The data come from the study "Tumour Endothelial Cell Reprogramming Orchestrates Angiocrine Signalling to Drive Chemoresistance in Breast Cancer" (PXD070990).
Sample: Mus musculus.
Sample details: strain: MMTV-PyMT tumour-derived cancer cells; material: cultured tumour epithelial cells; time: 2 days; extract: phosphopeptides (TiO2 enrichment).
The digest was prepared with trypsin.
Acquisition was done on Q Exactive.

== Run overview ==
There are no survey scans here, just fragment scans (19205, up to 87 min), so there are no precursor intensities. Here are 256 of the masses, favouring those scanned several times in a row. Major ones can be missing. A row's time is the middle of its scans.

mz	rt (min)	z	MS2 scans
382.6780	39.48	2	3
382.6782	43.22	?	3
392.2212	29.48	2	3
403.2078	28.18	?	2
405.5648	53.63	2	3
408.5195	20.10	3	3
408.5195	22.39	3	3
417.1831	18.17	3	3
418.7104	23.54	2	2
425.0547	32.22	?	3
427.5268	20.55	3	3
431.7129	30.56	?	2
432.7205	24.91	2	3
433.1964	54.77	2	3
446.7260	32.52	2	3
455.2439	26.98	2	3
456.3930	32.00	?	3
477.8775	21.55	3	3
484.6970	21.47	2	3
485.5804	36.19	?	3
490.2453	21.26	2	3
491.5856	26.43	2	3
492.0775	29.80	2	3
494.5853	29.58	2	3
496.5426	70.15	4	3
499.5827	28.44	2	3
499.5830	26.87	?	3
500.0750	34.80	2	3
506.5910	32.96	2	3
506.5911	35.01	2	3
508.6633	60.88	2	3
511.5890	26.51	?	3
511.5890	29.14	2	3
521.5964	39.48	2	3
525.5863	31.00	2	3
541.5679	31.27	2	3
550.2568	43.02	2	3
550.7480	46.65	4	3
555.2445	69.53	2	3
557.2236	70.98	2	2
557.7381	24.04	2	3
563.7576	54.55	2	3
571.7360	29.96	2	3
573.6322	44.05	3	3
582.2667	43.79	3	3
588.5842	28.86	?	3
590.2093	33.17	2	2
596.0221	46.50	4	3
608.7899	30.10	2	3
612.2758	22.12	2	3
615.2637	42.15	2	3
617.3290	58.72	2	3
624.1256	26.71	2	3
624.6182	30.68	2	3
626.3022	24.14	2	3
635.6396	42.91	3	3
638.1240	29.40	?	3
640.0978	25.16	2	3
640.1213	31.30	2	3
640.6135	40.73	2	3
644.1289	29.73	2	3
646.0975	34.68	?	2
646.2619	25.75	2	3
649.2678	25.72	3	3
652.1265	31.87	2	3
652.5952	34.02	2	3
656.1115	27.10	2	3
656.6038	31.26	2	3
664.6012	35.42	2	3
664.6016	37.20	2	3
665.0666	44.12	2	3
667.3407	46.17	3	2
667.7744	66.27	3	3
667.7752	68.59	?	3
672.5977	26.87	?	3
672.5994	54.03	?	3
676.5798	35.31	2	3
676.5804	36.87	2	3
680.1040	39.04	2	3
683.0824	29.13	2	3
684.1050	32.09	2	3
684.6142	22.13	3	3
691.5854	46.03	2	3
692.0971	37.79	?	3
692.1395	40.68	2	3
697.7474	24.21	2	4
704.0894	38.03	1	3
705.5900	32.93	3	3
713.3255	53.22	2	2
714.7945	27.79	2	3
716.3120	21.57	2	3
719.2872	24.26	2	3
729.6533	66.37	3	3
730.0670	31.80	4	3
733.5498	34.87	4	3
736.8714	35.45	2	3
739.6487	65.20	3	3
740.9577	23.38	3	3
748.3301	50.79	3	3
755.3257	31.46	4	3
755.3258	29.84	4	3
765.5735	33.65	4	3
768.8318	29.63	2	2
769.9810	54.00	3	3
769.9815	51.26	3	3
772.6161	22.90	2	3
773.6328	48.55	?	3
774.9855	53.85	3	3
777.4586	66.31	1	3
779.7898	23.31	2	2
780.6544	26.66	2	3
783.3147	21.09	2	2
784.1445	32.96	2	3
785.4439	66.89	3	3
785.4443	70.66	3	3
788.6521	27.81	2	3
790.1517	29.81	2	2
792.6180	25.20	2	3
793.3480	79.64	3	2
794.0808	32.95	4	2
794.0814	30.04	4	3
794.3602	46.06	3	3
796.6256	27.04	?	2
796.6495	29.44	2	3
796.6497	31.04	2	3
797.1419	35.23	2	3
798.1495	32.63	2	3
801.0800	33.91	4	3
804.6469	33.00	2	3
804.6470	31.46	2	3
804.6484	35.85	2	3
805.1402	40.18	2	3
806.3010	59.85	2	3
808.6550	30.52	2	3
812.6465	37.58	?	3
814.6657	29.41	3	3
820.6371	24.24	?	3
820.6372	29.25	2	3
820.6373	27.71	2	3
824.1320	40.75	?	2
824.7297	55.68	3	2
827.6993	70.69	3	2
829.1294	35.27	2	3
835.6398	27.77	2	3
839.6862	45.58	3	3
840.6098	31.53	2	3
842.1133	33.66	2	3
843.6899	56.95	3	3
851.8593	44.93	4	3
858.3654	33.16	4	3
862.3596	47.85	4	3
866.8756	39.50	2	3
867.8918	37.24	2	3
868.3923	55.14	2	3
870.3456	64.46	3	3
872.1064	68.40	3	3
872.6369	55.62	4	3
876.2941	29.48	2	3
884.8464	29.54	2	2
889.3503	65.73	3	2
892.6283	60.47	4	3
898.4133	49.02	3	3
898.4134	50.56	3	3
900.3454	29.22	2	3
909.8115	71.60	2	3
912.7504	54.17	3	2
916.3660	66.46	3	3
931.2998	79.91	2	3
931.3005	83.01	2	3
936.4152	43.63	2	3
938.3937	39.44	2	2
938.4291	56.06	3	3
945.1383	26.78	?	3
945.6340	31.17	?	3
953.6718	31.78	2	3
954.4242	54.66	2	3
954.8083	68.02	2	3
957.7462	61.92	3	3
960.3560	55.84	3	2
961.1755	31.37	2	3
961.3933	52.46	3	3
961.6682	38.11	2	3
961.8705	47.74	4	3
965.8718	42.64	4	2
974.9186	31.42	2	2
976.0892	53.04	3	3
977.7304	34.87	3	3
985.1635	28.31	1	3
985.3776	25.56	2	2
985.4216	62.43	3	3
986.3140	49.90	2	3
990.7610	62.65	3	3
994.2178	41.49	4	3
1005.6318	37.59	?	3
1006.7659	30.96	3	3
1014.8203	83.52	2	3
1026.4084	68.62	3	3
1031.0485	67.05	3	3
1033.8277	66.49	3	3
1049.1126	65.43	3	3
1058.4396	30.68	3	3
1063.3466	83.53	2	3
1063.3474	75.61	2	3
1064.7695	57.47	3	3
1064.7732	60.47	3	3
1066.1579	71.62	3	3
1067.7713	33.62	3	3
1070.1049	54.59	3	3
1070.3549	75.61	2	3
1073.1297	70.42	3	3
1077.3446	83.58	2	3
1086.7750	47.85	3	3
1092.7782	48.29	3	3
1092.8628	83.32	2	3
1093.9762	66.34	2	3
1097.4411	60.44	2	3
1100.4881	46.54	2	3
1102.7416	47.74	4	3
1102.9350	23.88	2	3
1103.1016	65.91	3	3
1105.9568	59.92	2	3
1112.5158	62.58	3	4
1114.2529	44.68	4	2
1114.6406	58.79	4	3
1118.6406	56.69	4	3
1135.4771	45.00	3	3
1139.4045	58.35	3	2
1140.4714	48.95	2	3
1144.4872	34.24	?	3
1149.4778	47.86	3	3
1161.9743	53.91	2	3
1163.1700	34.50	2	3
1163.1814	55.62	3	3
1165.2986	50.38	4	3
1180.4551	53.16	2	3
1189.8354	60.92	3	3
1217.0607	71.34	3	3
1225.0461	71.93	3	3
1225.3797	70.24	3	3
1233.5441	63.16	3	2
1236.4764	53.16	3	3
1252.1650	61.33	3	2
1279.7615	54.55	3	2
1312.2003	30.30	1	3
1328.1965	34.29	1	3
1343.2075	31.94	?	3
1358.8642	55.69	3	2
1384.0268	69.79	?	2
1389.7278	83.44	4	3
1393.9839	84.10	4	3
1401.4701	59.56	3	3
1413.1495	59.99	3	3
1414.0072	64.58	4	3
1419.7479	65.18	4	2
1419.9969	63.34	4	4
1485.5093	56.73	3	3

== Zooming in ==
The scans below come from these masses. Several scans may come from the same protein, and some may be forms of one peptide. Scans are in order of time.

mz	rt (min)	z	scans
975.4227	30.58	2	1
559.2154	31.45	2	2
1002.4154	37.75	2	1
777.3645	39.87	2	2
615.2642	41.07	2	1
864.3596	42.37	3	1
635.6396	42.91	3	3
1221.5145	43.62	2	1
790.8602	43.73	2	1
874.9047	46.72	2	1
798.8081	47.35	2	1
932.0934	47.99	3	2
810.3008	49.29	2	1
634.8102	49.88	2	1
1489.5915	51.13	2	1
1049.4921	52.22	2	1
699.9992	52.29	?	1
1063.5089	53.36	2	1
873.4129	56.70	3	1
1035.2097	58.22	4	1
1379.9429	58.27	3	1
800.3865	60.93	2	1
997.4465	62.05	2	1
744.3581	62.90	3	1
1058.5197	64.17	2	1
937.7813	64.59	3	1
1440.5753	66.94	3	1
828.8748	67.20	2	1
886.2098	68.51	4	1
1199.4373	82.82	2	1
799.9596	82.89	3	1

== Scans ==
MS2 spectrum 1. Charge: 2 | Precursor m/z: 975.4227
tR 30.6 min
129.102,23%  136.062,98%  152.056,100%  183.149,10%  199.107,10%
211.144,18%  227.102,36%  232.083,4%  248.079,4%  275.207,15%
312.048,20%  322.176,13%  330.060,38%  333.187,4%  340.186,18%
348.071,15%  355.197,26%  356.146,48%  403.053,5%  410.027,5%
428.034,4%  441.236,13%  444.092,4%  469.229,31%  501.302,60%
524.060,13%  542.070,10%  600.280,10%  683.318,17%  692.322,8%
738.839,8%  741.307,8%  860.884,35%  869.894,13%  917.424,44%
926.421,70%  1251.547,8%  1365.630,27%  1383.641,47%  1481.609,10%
Best candidate: LPEEPSS(+79.97)EDEQQPEKK [0.75]; or LPEEPS(+79.97)SEDEQQPEKK [0.15]
Assignments (best match):
ion	m/z
p-H3PO4^2	926.421
y4	501.302
internal PEE	356.146
y12-H3PO4	1383.641
b4	469.229
internal PEK	355.197
y1-H2O	129.102
b2	211.144
b3	340.186
y2	275.207
a4	441.236
y15-H3PO4^2	869.894
b3-H2O	322.176
y12	1481.609
y10-H3PO4^2	600.280
a2	183.149
y12^2	741.307
y12-H3PO4^2	692.322

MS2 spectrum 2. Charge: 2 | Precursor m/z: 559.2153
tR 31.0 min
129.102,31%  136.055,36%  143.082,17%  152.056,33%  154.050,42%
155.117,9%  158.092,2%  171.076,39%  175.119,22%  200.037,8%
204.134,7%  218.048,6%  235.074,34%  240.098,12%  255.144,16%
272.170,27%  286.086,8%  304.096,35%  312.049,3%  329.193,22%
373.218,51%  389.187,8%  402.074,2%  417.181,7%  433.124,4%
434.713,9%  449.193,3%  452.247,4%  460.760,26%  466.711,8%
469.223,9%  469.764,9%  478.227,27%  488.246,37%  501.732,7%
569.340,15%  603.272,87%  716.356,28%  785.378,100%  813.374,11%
Best candidate: SM(+15.99)S(+79.97)IDDTPR [0.99]
Assignments:
ion	m/z
y7-H3PO4	785.378
y5	603.272
y3	373.218
b2-CH4SO	171.076
y4	488.246
b3-H3PO4	304.096
b2	235.074
y6	716.356
y2	272.170
y1	175.119
y2-NH3	255.144
y8-H3PO4^2	466.711
b4-H3PO4	417.181
b3	402.074
y1-NH3	158.092

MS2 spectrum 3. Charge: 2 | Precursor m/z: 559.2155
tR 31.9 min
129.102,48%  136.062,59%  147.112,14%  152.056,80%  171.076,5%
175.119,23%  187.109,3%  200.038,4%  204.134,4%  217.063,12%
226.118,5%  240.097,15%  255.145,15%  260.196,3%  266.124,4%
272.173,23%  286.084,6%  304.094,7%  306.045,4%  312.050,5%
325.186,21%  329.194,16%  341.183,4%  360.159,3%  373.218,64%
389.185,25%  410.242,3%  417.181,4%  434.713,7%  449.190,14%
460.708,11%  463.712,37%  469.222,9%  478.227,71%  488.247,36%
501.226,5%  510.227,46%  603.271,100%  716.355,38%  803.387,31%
Same precursor as scan 2. A modification may sit on another residue here, which would move the fragments between the two sites. The peaks in common include scan 2's y1, y2, y3, y4, y5 and y6.
Best candidate: S(+79.97)M(+15.99)SIDDTPR [0.99]
Assignments:
ion	m/z
y5	603.271
y3	373.218
p-H3PO4^2	510.227
y6	716.355
y4	488.247
y7	803.387
y1	175.119
y2	272.173
y2-NH3	255.145
b2-H3PO4	217.063
b3-H3PO4	304.094
b4-H3PO4	417.181

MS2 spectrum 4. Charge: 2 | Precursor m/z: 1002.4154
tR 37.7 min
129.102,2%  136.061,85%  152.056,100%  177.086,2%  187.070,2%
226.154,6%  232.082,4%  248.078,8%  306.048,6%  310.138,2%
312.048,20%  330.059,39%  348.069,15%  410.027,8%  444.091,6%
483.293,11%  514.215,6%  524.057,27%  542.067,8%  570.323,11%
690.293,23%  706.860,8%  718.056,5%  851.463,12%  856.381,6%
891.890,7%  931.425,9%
Best candidate: KPASVSPTT(+79.97)PTS(+79.97)PTEGEAS [0.45]; or KPASVSPT(+79.97)TPTS(+79.97)PTEGEAS [0.10]; or KPASVS(+79.97)PTTPTS(+79.97)PTEGEAS [0.10]; or KPASVSPTT(+79.97)PT(+79.97)SPTEGEAS [0.05]
Assignments (best match):
ion	m/z
y7	690.293
b9-H3PO4	851.463
b6	570.323
b5	483.293
b9-H2O	931.425
b2	226.154
y2	177.086

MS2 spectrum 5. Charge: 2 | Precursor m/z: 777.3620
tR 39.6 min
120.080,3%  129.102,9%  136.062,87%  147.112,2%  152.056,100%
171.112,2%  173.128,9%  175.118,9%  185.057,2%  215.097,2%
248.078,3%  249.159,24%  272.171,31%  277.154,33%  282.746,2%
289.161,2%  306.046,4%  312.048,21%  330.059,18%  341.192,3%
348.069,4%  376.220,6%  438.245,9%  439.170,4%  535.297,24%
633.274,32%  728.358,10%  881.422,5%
Best candidate: LYVAQQM(+15.99)APPS(+79.97)PR [0.99]
Assignments:
ion	m/z
b2	277.154
y5	633.274
y2	272.171
y5-H3PO4	535.297
a2	249.159
y4-H3PO4	438.245
y1	175.118
b3	376.220
y8-H3PO4	881.422
y3	439.170
y3-H3PO4	341.192

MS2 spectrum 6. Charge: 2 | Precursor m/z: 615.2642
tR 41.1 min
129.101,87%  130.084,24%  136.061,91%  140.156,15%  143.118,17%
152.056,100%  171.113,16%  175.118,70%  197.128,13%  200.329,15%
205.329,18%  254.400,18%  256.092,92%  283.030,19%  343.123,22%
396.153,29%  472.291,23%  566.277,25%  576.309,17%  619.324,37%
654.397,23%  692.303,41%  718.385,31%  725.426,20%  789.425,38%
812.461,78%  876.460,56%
Best candidate: S(+79.97)DASAVM(+15.99)SPLR [0.99]
Assignments:
ion	m/z
b3-H3PO4	256.092
y8-CH4SO	812.461
y1	175.118
y8	876.460
y7	789.425
y5	619.324
y6	718.385
p-H3PO4^2	566.277
y4	472.291
b4-H3PO4	343.123
y7-CH4SO	725.426
b2	283.030

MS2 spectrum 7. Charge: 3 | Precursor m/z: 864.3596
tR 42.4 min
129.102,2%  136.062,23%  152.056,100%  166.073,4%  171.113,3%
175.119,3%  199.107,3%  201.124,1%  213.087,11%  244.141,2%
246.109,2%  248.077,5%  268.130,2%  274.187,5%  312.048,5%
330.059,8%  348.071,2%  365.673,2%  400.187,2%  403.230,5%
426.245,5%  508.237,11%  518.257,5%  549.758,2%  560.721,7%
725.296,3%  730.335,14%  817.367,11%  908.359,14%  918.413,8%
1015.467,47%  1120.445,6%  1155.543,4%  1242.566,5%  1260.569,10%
Best candidate: SRS(+79.97)LSNS(+79.97)NPDISGTPTSPDDEVR [0.70]; or SRSLS(+79.97)NS(+79.97)NPDISGTPTSPDDEVR [0.10]; or S(+79.97)RSLSNS(+79.97)NPDISGTPTSPDDEVR [0.05]; or SRS(+79.97)LS(+79.97)NSNPDISGTPTSPDDEVR [0.05]
Assignments (best match):
ion	m/z
y9	1015.467
y6	730.335
b8-H3PO4	908.359
internal PD	213.087
y7	817.367
y9^2	508.237
y12	1260.569
y8	918.413
b10-H3PO4^2	560.721
b10-H3PO4	1120.445
y12-H2O	1242.566
y2	274.187
y4	518.257
y3	403.230
b4-H3PO4	426.245
y1	175.119
b6	725.296
internal TP	199.107
internal TP-CO	171.113
y6^2	365.673
y10-H2O^2	549.758
internal SGT	246.109
b2	244.141
internal LS	201.124

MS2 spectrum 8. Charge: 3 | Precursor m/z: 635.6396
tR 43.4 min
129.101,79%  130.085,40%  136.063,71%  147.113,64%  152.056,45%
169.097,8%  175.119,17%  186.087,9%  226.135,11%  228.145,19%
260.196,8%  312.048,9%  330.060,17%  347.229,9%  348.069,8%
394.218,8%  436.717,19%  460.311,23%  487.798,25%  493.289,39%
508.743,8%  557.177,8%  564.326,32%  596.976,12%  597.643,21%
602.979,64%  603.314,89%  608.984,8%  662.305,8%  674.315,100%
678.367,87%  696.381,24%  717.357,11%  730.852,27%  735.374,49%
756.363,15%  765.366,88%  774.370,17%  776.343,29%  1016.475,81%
Best candidate: RAPS(+79.97)VANIGSHC(+57.02)DLSLK [0.99]
Assignments:
ion	m/z
b13-H3PO4^2	674.315
p-H3PO4^3 isotope	603.314
b7-H3PO4	678.367
y9	1016.475
y1-H2O	129.101
y1	147.113
p-H3PO4^3	602.979
y6	735.374
y1-NH3	130.085
b5-H3PO4	493.289
b6-H3PO4	564.326
b7	776.343
b14-H3PO4^2	730.852
y4	460.311
b2	228.145
y7^2	436.717
b15-H3PO4^2	774.370
y6-H2O	717.357
y3	347.229
internal AN	186.087
b4-H3PO4	394.218
y2	260.196
y9^2	508.743
internal AP	169.097
b6	662.305

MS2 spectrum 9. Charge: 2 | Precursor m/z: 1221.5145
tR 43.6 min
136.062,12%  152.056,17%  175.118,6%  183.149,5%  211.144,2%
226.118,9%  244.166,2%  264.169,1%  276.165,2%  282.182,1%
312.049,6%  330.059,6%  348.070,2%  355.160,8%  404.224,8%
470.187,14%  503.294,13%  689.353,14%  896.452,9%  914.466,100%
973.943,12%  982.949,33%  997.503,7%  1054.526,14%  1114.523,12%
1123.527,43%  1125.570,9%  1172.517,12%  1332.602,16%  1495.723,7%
Best candidate: LPAPQEDTAS(+79.97)EAGT(+79.97)PQGEVQTR [0.60]; or LPAPQEDT(+79.97)ASEAGT(+79.97)PQGEVQTR [0.35]
Assignments (best match):
ion	m/z
y8	914.466
y10-H3PO4	1054.526
y6	689.353
internal PQED	470.187
y4	503.294
p-H3PO4^2	1172.517
internal PQ	226.118
y11-H3PO4	1125.570
y8-H2O	896.452
y3	404.224
internal PQE	355.160
y9-H3PO4	997.503
y1	175.118
a2	183.149
b2	211.144
y2	276.165
b3	282.182
b3-H2O	264.169

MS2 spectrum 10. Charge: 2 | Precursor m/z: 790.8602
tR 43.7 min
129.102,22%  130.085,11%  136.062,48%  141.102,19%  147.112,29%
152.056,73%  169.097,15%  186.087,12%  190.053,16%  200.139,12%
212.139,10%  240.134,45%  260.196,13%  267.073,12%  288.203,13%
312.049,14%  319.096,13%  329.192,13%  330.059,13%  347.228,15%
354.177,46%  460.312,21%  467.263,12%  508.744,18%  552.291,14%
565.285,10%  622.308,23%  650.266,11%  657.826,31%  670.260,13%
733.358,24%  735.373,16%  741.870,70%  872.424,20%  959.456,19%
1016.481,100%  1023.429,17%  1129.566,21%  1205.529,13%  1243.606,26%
Relative to scan 8, this peptide measures about 324.19 Da lighter. Recurring here: scan 8's y1, y2, y3, y4, y6, y9 and y9^2.
Best candidate: S(+79.97)VANIGSHC(+57.02)DLSLK [0.99]
Assignments:
ion	m/z
y9	1016.481
p-H3PO4^2	741.870
b4-H3PO4	354.177
b3-H3PO4	240.134
y12^2	657.826
y1	147.112
y11	1243.606
y11^2	622.308
y1-H2O	129.102
y10	1129.566
y4	460.312
y7	872.424
y8	959.456
y9^2	508.744
b10-H3PO4	1023.429
y6	735.373
b2-H3PO4	169.097
y3	347.228
y2	260.196
internal AN	186.087
b5-H3PO4	467.263
b2	267.073
y1-NH3	130.085
y10^2	565.285

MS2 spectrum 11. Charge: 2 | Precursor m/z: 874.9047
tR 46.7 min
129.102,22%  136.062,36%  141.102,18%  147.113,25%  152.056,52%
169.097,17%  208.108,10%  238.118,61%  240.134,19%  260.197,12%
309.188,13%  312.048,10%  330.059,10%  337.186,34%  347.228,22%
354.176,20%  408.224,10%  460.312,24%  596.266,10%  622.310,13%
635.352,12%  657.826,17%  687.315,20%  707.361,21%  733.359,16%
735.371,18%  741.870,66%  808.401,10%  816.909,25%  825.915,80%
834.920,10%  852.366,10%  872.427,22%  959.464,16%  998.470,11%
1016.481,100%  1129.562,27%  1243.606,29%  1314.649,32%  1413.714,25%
Relative to scan 8, the neutral mass is about 156.10 Da lighter. The peaks in common include that scan's y1, y2, y3, y4, y6 and y9.
Best candidate: APS(+79.97)VANIGSHC(+57.02)DLSLK [0.99]
Assignments:
ion	m/z
y9	1016.481
p-H3PO4^2	825.915
y14-H3PO4^2	741.870
b3-H3PO4	238.118
b4-H3PO4	337.186
y12	1314.649
y11	1243.606
y10	1129.562
y1	147.113
y13	1413.714
y4	460.312
y7	872.427
y3	347.228
y1-H2O	129.102
y13^2	707.361
y6	735.371
a2	141.102
y12^2	657.826
b2	169.097
y8	959.464
y11^2	622.310
b7-H3PO4	635.352
y2	260.197
y9-H2O	998.470
b12-H3PO4^2	596.266
b5-H3PO4	408.224

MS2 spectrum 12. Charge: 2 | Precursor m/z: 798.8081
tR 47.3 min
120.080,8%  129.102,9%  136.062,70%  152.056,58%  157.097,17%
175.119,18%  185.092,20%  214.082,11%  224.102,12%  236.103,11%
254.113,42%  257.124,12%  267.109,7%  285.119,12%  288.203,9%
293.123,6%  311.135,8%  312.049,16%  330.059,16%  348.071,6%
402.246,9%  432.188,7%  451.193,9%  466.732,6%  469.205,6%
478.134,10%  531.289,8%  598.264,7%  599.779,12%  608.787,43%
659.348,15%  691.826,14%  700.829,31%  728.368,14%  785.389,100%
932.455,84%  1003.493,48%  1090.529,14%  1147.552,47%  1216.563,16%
Best candidate: SPS(+79.97)GSAFGS(+79.97)QENLR [0.80]; or S(+79.97)PSGSAFGS(+79.97)QENLR [0.20]
Assignments (best match):
ion	m/z
y7-H3PO4	785.389
y8-H3PO4	932.455
y9-H3PO4	1003.493
y11-H3PO4	1147.552
b3-H3PO4	254.113
b2	185.092
y1	175.119
a2	157.097
y5	659.348
y10-H3PO4	1090.529
y6-H3PO4	728.368
b5-H2O	478.134
y2	288.203
y3	402.246
b4-H3PO4	311.135
y4	531.289
imm. F	120.080
y8-H3PO4^2	466.732
b6-H3PO4	469.205

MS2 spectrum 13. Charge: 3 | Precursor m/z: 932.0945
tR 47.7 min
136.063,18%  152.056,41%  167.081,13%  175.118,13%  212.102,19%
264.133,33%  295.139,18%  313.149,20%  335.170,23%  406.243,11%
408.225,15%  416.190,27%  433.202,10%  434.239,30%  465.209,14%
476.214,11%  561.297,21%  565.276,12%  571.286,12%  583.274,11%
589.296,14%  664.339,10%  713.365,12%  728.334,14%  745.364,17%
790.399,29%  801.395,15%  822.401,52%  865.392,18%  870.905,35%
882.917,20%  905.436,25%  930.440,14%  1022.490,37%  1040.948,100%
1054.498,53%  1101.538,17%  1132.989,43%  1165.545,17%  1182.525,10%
Best candidate: LPNTYPNSPS(+79.97)PGPGGLGGSVHYATM(+15.99)AR [0.80]; or LPNTYPNS(+79.97)PSPGPGGLGGSVHYATM(+15.99)AR [0.05]
Assignments (best match):
ion	m/z
y22-H3PO4^2	1054.498
y17^2	822.401
y17-CH4SO^2	790.399
y19-H3PO4^2	905.436
internal PNT	313.149
internal GPG	212.102
y7	865.392
internal PNT-H2O	295.139
y15^2	745.364
y11-CH4SO	1101.538
y11	1165.545
y7-CH4SO	801.395
b4-H2O	408.225
b5	589.296
y6	728.334
y1	175.118
y15-CH4SO^2	713.365
y5	565.276
b5-H2O	571.286
internal PNTY	476.214
y11^2	583.274
y6-CH4SO	664.339
y7^2	433.202

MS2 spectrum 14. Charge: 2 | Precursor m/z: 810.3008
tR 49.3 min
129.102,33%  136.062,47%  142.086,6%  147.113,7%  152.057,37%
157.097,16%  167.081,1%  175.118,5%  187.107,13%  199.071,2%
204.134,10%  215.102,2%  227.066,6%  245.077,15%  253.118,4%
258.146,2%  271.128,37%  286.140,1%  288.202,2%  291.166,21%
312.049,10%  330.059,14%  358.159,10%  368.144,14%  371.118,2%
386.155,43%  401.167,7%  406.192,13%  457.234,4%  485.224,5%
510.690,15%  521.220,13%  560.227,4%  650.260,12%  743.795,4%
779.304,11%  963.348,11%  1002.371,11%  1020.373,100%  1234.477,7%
Best candidate: no peptide assigned

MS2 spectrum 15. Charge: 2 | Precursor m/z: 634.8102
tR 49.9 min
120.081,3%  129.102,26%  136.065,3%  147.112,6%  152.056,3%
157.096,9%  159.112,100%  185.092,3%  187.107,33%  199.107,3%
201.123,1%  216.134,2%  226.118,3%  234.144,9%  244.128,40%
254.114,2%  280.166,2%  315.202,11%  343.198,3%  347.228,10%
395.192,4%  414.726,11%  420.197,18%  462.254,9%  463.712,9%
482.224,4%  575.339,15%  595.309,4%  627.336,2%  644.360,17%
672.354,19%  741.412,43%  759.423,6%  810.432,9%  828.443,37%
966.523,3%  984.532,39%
Best candidate: SVGVSPS(+79.97)LDLSK [0.75]; or SVGVS(+79.97)PSLDLSK [0.25]
Assignments (best match):
ion	m/z
a2	159.112
y7-H3PO4	741.412
b3	244.128
y10-H3PO4	984.532
y8-H3PO4	828.443
b2	187.107
y1-H2O	129.102
y7^2	420.197
y6-H3PO4	644.360
y5	575.339
y8-H3PO4^2	414.726
a4	315.202
y3	347.228
y2	234.144
y4	462.254
y8^2	463.712
internal VG	157.096
y1	147.112
b3-H2O	226.118
internal SP	185.092
b4	343.198
a3	216.134
internal LS	201.123

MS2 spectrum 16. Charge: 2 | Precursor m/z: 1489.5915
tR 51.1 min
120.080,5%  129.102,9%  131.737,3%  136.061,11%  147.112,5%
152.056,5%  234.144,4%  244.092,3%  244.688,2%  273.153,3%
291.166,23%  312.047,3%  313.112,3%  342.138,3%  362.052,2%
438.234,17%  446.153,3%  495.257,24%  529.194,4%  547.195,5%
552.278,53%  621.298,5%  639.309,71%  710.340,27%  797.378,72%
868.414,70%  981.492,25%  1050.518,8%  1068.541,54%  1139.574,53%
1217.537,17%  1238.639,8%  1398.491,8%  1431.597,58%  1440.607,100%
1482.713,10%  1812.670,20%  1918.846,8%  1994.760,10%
Best candidate: DSQDTS(+79.97)AEQSDHDDEVASLASASGGFGSK [0.50]; or DSQDTSAEQS(+79.97)DHDDEVASLASASGGFGSK [0.45]
Assignments (best match):
ion	m/z
p-H3PO4^2	1440.607
y9	797.378
y7	639.309
y10	868.414
y12	1068.541
y13	1139.574
y6	552.278
y8	710.340
y11	981.492
y5	495.257
y3	291.166
b17-H3PO4	1812.670
y4	438.234
y16	1482.713
y1-H2O	129.102
y20-H2O	1918.846
y14	1238.639
b13-H3PO4	1398.491
y12-H2O	1050.518
y1	147.112
b5	547.195
y7-H2O	621.298
imm. F	120.080
b5-H2O	529.194
y2	234.144
b4	446.153
b3-H2O	313.112
internal QD	244.092
y3-H2O	273.153

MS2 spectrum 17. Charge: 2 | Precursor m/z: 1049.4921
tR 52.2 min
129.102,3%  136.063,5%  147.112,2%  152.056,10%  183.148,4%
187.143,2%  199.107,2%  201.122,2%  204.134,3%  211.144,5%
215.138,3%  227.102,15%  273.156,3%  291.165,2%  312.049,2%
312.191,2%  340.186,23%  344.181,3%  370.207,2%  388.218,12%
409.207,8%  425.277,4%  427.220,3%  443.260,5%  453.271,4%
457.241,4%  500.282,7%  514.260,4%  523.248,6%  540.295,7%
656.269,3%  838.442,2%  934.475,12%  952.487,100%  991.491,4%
Best candidate: IPEISIQDM(+15.99)TAQVTS(+79.97)PSGK [0.98]
Assignments:
ion	m/z
b3	340.186
y4	388.218
b2	211.144
y5-H3PO4	457.241
b4	453.271
a4	425.277
a2	183.148
internal PEIS	427.220
y3-H2O	273.156
y1-H2O	129.102
y2	204.134
y6	656.269
y3	291.165
y1	147.112
a3	312.191
y4-H2O	370.207

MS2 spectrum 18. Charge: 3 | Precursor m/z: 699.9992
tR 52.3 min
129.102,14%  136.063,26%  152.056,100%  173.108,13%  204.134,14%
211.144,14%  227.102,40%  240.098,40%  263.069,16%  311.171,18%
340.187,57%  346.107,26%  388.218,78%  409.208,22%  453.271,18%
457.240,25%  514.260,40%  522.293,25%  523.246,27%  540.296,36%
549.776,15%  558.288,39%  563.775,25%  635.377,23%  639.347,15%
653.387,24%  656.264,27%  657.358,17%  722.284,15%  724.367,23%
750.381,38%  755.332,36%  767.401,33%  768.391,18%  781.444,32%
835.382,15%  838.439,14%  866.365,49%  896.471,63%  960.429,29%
The same neutral mass as scan 17, at another charge and at about the same time. Recurring here: scan 17's b2, b3, b4, y2, y4 and y6.
Best candidate: IPEISIQDM(+15.99)TAQVTS(+79.97)PSGK [0.98]
Assignments:
ion	m/z
y4	388.218
b8	896.471
b3	340.187
y8-NH3	866.365
internal PE	227.102
y6-H3PO4	558.288
y7	755.332
b5	540.296
b7	781.444
y6	656.264
y5-H3PO4	457.240
b5-H2O	522.293
b6	653.387
b6-H2O	635.377
b4	453.271
y7-H3PO4	657.358
internal DM(+15.99)	263.069
y2	204.134
b2	211.144
y1-H2O	129.102

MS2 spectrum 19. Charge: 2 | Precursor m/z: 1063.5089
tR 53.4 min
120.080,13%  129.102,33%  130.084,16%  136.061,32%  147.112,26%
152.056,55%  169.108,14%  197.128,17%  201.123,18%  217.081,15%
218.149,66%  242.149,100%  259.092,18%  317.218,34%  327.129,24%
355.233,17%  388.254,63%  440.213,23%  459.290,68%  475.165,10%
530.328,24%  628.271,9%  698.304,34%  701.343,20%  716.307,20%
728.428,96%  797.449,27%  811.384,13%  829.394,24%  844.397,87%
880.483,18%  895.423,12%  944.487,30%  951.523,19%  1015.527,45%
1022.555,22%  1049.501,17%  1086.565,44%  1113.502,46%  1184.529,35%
Best candidate: GAILSEEELAAM(+15.99)S(+79.97)PTAAAVAK [0.99]
Assignments:
ion	m/z
b3	242.149
y8	728.428
y5	459.290
y2	218.149
y4	388.254
y11	1113.502
y11-H3PO4	1015.527
y12-H3PO4	1086.565
y12	1184.529
y3	317.218
y1-H2O	129.102
y10-H3PO4	944.487
y9-H3PO4	797.449
y1	147.112
b8	829.394
y6	530.328
y2-NH3	201.123
internal EE	259.092
b4	355.233
y11-CH4SO	1049.501
y1-NH3	130.084
internal SE	217.081
b8-H2O	811.384
y9	895.423
internal SEEE	475.165

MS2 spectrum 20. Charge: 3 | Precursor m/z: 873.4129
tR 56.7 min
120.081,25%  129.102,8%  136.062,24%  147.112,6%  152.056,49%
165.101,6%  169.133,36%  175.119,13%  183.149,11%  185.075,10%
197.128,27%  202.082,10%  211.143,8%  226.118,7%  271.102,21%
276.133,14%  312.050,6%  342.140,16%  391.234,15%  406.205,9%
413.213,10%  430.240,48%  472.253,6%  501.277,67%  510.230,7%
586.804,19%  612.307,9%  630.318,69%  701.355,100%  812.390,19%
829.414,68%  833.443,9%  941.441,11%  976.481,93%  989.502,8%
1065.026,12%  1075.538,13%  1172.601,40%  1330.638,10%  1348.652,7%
Best candidate: SNS(+79.97)APLIHGLSDSSPVFQAEAPSAR [0.60]; or SNSAPLIHGLS(+79.97)DSSPVFQAEAPSAR [0.15]; or SNSAPLIHGLSDSS(+79.97)PVFQAEAPSAR [0.15]; or S(+79.97)NSAPLIHGLSDSSPVFQAEAPSAR [0.05]
Assignments (best match):
ion	m/z
y7	701.355
y9	976.481
y6	630.318
y8	829.414
y5	501.277
y4	430.240
y11	1172.601
internal PV-CO	169.133
internal PV	197.128
imm. F	120.081
b3-H3PO4	271.102
y8-NH3	812.390
y11^2	586.804
b4-H3PO4	342.140
internal FQ	276.133
y1	175.119
internal PL-CO	183.149
b2	202.082
y4-NH3	413.213
y8-H2O^2	406.205
y6-H2O	612.307
internal PL	211.143
b14-H3PO4	1348.652
internal PVFQ	472.253

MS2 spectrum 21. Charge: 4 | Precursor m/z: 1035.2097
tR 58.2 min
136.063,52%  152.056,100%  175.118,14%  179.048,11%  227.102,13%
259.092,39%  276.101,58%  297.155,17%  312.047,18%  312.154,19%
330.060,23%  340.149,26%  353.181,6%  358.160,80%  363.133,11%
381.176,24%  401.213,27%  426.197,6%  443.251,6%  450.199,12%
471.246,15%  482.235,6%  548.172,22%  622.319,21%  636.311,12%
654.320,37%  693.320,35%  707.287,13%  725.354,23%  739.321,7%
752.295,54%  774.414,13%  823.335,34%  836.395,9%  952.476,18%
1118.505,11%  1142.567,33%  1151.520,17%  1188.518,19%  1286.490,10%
Best candidate: EEVIPGS(+79.97)PEPC(+57.02)PGQQAPGPEPSQPAQELTVQAPSS(+79.97)PER [0.70]; or EEVIPGS(+79.97)PEPC(+57.02)PGQQAPGPEPSQPAQELTVQAPS(+79.97)SPER [0.15]
Assignments (best match):
ion	m/z
b3	358.160
y6	752.295
b2	259.092
y6-H3PO4	654.320
y7	823.335
y22-H3PO4^2	1142.567
y3	401.213
b3-H2O	340.149
internal PGPE	381.176
y7-H3PO4	725.354
internal PGS(+79.97)PE	548.172
y9-H3PO4	952.476
internal QAP	297.155
y10	1151.520
b4	471.246
y1	175.118
internal PE	227.102
y15-H2O^2	836.395
a4	443.251
internal PAQE	426.197
internal PGQQA	482.235

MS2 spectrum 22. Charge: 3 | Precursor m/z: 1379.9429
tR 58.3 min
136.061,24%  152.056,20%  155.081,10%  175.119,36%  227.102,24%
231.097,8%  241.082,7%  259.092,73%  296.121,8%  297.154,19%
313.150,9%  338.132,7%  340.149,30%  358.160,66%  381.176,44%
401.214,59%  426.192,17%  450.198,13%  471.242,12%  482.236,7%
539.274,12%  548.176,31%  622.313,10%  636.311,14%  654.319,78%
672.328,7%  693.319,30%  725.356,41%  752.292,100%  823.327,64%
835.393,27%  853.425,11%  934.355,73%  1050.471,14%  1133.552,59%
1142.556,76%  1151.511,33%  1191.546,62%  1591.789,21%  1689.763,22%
Best candidate: EEVIPGS(+79.97)PEPC(+57.02)PGQQAPGPEPSQPAQELTVQAPSS(+79.97)PER [0.75]; or EEVIPGS(+79.97)PEPC(+57.02)PGQQAPGPEPSQPAQELTVQAPS(+79.97)SPER [0.15]
Assignments (best match):
ion	m/z
y6	752.292
y6-H3PO4	654.319
y22-H3PO4^2	1142.556
y8-NH3	934.355
b2	259.092
b3	358.160
y7	823.327
y22^2	1191.546
y3	401.214
internal PGPE	381.176
y7-H3PO4	725.356
y1	175.119
y10	1151.511
internal PGS(+79.97)PE	548.176
b3-H2O	340.149
internal PE	227.102
y15	1689.763
y15-H3PO4	1591.789
internal QAP	297.154
y9	1050.471
b4	471.242
y8-H3PO4	853.425
internal PG	155.081
internal PSQ	313.150
a2	231.097
internal PGQQA	482.236
b2-H2O	241.082

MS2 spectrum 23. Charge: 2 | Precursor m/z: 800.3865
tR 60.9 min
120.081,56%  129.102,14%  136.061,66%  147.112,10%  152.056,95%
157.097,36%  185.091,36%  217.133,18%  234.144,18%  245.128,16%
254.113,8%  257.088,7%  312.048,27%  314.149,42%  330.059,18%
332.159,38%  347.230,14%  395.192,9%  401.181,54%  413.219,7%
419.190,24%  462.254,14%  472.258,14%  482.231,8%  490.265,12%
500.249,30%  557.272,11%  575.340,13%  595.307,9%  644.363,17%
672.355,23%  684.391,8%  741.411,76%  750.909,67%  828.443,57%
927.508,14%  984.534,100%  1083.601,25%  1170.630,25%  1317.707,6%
Best candidate: SPFSVGVSPS(+79.97)LDLSK [0.90]; or SPFSVGVS(+79.97)PSLDLSK [0.10]
Assignments (best match):
ion	m/z
y10-H3PO4	984.534
y7-H3PO4	741.411
y8-H3PO4	828.443
imm. F	120.081
b4-H2O	401.181
b3-H2O	314.149
b3	332.159
b2	185.091
a2	157.097
b5-H2O	500.249
y11-H3PO4	1083.601
y12-H3PO4	1170.630
b4	419.190
internal PF-CO	217.133
y2	234.144
y6-H3PO4	644.363
internal PF	245.128
y4	462.254
y3	347.230
y9-H3PO4	927.508
y1-H2O	129.102
y5	575.340
b6-H2O	557.272
y1	147.112
y13-H3PO4	1317.707

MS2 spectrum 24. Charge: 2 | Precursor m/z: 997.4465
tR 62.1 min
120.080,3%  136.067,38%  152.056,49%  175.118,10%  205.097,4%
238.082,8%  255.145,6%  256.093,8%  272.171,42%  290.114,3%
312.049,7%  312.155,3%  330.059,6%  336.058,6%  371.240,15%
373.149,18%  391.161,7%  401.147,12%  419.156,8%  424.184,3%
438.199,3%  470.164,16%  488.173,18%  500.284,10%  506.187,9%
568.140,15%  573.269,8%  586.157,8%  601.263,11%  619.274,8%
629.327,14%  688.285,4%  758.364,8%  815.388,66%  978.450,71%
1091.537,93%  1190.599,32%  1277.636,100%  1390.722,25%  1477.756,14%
Best candidate: EGS(+79.97)YSISVLYGEEEVPR [0.99]
Assignments:
ion	m/z
y11	1277.636
y9	1091.537
y8	978.450
y7	815.388
y2	272.171
y10	1190.599
y12	1390.722
y3	371.240
y5	629.327
y13	1477.756
y4	500.284
y1	175.118
b5-H3PO4	506.187
b5-H2O	586.157
b3-H3PO4	256.093
b6-H3PO4	619.274
b4-H3PO4	419.156
y6	758.364
y2-NH3	255.145
b3-H2O	336.058

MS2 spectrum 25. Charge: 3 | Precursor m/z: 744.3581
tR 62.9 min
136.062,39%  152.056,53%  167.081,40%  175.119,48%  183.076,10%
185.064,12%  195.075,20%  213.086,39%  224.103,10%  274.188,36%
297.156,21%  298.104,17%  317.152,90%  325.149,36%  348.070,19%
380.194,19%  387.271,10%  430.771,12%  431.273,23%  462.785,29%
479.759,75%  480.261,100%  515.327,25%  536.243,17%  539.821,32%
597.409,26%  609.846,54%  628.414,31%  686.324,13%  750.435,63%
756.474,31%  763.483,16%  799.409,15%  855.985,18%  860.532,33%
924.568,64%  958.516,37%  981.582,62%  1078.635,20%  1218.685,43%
Best candidate: SS(+79.97)PAPNPALAS(+79.97)PGPAQLQLVR [0.75]; or S(+79.97)SPAPNPALAS(+79.97)PGPAQLQLVR [0.25]
Assignments (best match):
ion	m/z
y8	924.568
y15-H3PO4^2	750.435
y9	981.582
y12-H3PO4^2	609.846
y1	175.119
y12-H3PO4	1218.685
b4-H3PO4	325.149
y2	274.188
y10^2	539.821
y6	756.474
y5	628.414
y8^2	462.785
y4	515.327
internal PAQ	297.156
y10	1078.635
internal PAPN	380.194
y17-H3PO4^2	855.985
b6-H3PO4	536.243
y3	387.271

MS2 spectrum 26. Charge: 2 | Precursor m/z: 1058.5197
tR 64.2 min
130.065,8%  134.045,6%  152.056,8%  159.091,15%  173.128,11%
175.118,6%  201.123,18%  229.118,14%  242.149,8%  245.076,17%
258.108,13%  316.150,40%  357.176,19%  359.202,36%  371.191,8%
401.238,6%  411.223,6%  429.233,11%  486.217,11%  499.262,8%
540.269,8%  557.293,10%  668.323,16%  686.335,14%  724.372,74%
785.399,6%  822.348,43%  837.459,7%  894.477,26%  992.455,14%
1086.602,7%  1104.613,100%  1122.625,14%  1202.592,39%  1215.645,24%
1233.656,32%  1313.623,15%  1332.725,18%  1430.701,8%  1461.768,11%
Best candidate: SLDLQEVEPLGLPQAS(+79.97)PSR [0.99]
Assignments:
ion	m/z
y11-H3PO4	1104.613
y7-H3PO4	724.372
y7	822.348
b3	316.150
y11	1202.592
y3	359.202
y12-H3PO4	1233.656
y9-H3PO4	894.477
internal DLQ	357.176
b2	201.123
y13-H3PO4	1332.725
b6-H2O	668.323
y12-H2O	1313.623
internal LD	229.118
b6	686.335
y9	992.455
internal QE	258.108
internal DLQE	486.217
y14-H3PO4	1461.768
a2	173.128
b4	429.233
b5	557.293
y5-H3PO4	499.262
internal LQ	242.149
internal LQE	371.191
b5-NH3	540.269
y13	1430.701
y8-H3PO4	837.459
b7	785.399
a4	401.238
b4-H2O	411.223
y1	175.118

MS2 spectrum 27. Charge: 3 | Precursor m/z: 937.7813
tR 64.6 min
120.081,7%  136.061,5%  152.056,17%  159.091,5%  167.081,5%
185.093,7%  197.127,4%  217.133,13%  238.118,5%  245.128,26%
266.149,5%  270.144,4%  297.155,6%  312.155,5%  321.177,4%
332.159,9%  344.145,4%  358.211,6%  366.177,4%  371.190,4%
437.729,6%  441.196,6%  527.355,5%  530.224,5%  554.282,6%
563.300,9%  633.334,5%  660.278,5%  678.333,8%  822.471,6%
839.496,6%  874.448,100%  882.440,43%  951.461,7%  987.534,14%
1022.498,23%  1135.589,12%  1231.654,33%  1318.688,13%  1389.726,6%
Best candidate: VSTTTDS(+79.97)PVSPAQAASPFIPVDELSSK [0.40]; or VSTTTDSPVS(+79.97)PAQAASPFIPVDELSSK [0.35]; or VS(+79.97)TTTDSPVSPAQAASPFIPVDELSSK [0.05]
Assignments (best match):
ion	m/z
y8	874.448
y11	1231.654
internal PF	245.128
y9	987.534
internal PF-CO	217.133
y12	1318.688
internal SPF	332.159
y5	563.300
y6	678.333
internal SP	185.093
imm. F	120.081
internal PFI	358.211
internal PVDE	441.196
internal PAQ	297.155
internal PVDEL	554.282
y13	1389.726
y8^2	437.729
internal PVD	312.155
internal SP-H2O	167.081
b4-H2O	371.190
b3-H2O	270.144
internal VDE	344.145
y3	321.177
internal PV	197.127

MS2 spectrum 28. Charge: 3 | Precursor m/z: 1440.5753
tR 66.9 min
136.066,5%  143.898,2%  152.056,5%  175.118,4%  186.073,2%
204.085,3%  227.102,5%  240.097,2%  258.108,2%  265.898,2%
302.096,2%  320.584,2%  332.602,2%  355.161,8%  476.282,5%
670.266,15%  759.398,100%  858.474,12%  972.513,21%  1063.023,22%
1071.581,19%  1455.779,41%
Best candidate: no peptide assigned

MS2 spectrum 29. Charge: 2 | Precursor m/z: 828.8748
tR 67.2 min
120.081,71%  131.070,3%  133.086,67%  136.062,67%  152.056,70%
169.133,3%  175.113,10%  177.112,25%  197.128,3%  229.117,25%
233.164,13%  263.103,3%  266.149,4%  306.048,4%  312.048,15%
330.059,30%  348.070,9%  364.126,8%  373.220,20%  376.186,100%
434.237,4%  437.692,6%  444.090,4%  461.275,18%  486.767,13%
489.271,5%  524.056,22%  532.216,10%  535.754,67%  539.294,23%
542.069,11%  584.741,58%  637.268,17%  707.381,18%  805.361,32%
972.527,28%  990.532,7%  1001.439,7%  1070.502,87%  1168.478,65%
Best candidate: IDFIPVS(+79.97)PAPS(+79.97)PTR [0.98]
Assignments:
ion	m/z
b3	376.186
y10-H3PO4	1070.502
imm. F	120.081
y10-H3PO4^2	535.754
y10	1168.478
y10^2	584.741
y7	805.361
b2	229.117
y5-H3PO4	539.294
y3	373.220
a4	461.275
y7-H3PO4	707.381
y5	637.268
internal PVS(+79.97)PA	532.216
internal PVS(+79.97)	364.126
y8-H3PO4^2	437.692
b4	489.271
internal PAP	266.149
internal DF	263.103
internal PV-CO	169.133
internal PV	197.128

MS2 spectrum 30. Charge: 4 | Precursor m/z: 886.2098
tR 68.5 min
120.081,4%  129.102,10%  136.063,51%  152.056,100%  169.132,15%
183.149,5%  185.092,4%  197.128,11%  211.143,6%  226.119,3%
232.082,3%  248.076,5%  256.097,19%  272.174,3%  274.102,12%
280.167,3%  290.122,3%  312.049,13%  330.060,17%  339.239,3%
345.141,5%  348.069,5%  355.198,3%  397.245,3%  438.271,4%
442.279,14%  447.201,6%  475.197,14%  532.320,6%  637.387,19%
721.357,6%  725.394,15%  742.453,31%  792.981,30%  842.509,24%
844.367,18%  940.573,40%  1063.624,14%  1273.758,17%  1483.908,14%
Best candidate: DSAAPS(+79.97)PIPASDSLSADPVVTPLPLPLKPGEPGLR [0.65]; or DSAAPSPIPASDSLS(+79.97)ADPVVTPLPLPLKPGEPGLR [0.10]; or DSAAPSPIPASDS(+79.97)LSADPVVTPLPLPLKPGEPGLR [0.10]; or DSAAPSPIPAS(+79.97)DSLSADPVVTPLPLPLKPGEPGLR [0.05]
Assignments (best match):
ion	m/z
y18^2	940.573
y14^2	742.453
y15^2	792.981
y16^2	842.509
y12^2	637.387
b3-H2O	256.097
y12	1273.758
y7	725.394
y10	1063.624
y14	1483.908
internal PS(+79.97)PI	475.197
y4	442.279
b3	274.102
internal PV	197.128
y10^2	532.320
b8-H3PO4	721.357
internal PI	211.143
b4	345.141
internal PI-CO	183.149
internal PLK	339.239
internal PVVT	397.245

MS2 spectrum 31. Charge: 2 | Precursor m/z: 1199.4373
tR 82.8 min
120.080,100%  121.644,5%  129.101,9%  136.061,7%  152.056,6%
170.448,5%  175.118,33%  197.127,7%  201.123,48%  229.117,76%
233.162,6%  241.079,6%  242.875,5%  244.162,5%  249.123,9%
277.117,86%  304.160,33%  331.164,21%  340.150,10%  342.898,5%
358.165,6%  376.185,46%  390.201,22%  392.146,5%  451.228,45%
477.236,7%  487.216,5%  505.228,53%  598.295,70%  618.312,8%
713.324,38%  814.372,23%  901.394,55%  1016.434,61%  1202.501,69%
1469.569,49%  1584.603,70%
Best candidate: DLFELDS(+79.97)S(+79.97)EGEDSTDFFER [0.99]
Assignments:
ion	m/z
imm. F	120.080
internal FE	277.117
b2	229.117
y4	598.295
y10	1202.501
y8	1016.434
y7	901.394
b4	505.228
a2	201.123
b3	376.185
y3	451.228
y5	713.324
y2	304.160
y1	175.118
y6	814.372
internal LFE	390.201
internal FE-CO	249.123
b5	618.312
a4	477.236
b4-H2O	487.216

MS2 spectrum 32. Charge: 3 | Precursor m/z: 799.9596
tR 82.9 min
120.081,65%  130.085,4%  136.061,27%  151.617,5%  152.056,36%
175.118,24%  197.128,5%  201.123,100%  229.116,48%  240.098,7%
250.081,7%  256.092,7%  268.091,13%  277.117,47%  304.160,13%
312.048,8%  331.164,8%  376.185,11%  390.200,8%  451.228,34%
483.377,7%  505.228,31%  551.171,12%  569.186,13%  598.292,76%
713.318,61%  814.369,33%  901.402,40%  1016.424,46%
The same neutral mass as scan 31, in a different charge state and at about the same time. Recurring here: scan 31's y1, y2, y3, y4, y5, y6, y7 and y8.
Best candidate: DLFELDS(+79.97)S(+79.97)EGEDSTDFFER [0.99]
Assignments:
ion	m/z
a2	201.123
y4	598.292
imm. F	120.081
y5	713.318
b2	229.116
internal FE	277.117
y8	1016.424
y7	901.402
y3	451.228
y6	814.369
b4	505.228
y1	175.118
y2	304.160
b3	376.185
internal LFE	390.200

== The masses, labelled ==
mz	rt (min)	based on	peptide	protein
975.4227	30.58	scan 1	LPEEPSS(+79.97)EDEQQPEKK (site uncertain)	Itsn1
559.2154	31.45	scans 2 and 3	SM(+15.99)S(+79.97)IDDTPR	Dock7
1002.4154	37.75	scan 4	KPASVSPTT(+79.97)PTS(+79.97)PTEGEAS (only a guess)	Dync1li1, if the peptide is right
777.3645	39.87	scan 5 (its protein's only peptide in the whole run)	LYVAQQM(+15.99)APPS(+79.97)PR	Rbms2 (rests on one peptide)
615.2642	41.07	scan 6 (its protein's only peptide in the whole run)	S(+79.97)DASAVM(+15.99)SPLR	Dennd5a (rests on one peptide)
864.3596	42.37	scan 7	SRS(+79.97)LSNS(+79.97)NPDISGTPTSPDDEVR (site uncertain)	Dock7
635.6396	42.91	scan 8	RAPS(+79.97)VANIGSHC(+57.02)DLSLK	Flna
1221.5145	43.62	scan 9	LPAPQEDTAS(+79.97)EAGT(+79.97)PQGEVQTR (site uncertain)	Raly
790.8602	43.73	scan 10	S(+79.97)VANIGSHC(+57.02)DLSLK	Flna
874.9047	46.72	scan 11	APS(+79.97)VANIGSHC(+57.02)DLSLK	Flna
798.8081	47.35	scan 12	SPS(+79.97)GSAFGS(+79.97)QENLR (site uncertain)	Dock7
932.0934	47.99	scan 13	LPNTYPNSPS(+79.97)PGPGGLGGSVHYATM(+15.99)AR (site uncertain)	Dock7
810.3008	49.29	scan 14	no label	-
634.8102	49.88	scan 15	SVGVSPS(+79.97)LDLSK (site uncertain)	Flna
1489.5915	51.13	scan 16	DSQDTS(+79.97)AEQSDHDDEVASLASASGGFGSK (site uncertain)	Edc4
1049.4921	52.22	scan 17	IPEISIQDM(+15.99)TAQVTS(+79.97)PSGK	Flna
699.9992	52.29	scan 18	IPEISIQDM(+15.99)TAQVTS(+79.97)PSGK	Flna
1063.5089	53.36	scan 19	GAILSEEELAAM(+15.99)S(+79.97)PTAAAVAK	Tpr
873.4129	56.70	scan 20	SNS(+79.97)APLIHGLSDSSPVFQAEAPSAR (site uncertain)	Pabir1
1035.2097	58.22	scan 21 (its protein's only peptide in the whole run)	EEVIPGS(+79.97)PEPC(+57.02)PGQQAPGPEPSQPAQELTVQAPSS(+79.97)PER (site uncertain)	Ccdc86 (rests on one peptide)
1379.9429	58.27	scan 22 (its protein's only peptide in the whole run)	EEVIPGS(+79.97)PEPC(+57.02)PGQQAPGPEPSQPAQELTVQAPSS(+79.97)PER (site uncertain)	Ccdc86 (rests on one peptide)
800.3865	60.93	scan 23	SPFSVGVSPS(+79.97)LDLSK (site uncertain)	Flna
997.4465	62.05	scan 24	EGS(+79.97)YSISVLYGEEEVPR	Flna
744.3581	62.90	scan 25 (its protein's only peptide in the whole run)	SS(+79.97)PAPNPALAS(+79.97)PGPAQLQLVR (site uncertain)	Kank3 (rests on one peptide)
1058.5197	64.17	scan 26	SLDLQEVEPLGLPQAS(+79.97)PSR	Edc4
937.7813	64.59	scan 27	VSTTTDS(+79.97)PVSPAQAASPFIPVDELSSK (only a guess)	Pabir1, if the peptide is right
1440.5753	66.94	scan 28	no label	-
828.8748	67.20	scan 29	IDFIPVS(+79.97)PAPS(+79.97)PTR	Pabir1
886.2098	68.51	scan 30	DSAAPS(+79.97)PIPASDSLSADPVVTPLPLPLKPGEPGLR (site uncertain)	Fkbp15
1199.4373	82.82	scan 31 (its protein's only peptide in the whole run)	DLFELDS(+79.97)S(+79.97)EGEDSTDFFER	Noc2l (rests on one peptide)
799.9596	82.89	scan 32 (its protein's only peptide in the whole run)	DLFELDS(+79.97)S(+79.97)EGEDSTDFFER	Noc2l (rests on one peptide)

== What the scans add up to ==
- Scans 2, 3, 7, 12 and 13: 4 peptides of Dedicator of cytokinesis protein 7 (Dock7, Q8R1A4). These scans cover residues 180-188, 855-881, 894-916 and 1420-1433 of its 2130 residues.
- Scans 8, 10, 11, 15, 17, 18, 23 and 24: 7 peptides of Filamin-A (Flna, Q8BTM8). These scans cover residues 959-973, 1516-1532 and 2149-2184 of its 2647 residues.
- Scans 16 and 26: 2 peptides of Enhancer of mRNA-decapping protein 4 (Edc4, Q3UJB9). These scans cover residues 712-730 and 875-903 of its 1406 residues.
- Scans 20 and 29: 2 peptides of P2R1A-PPP2R2A-interacting phosphatase regulator 1 (Pabir1, Q9DB52). These scans cover residues 32-56 and 134-147 of its 284 residues. Scan 27 may belong here too.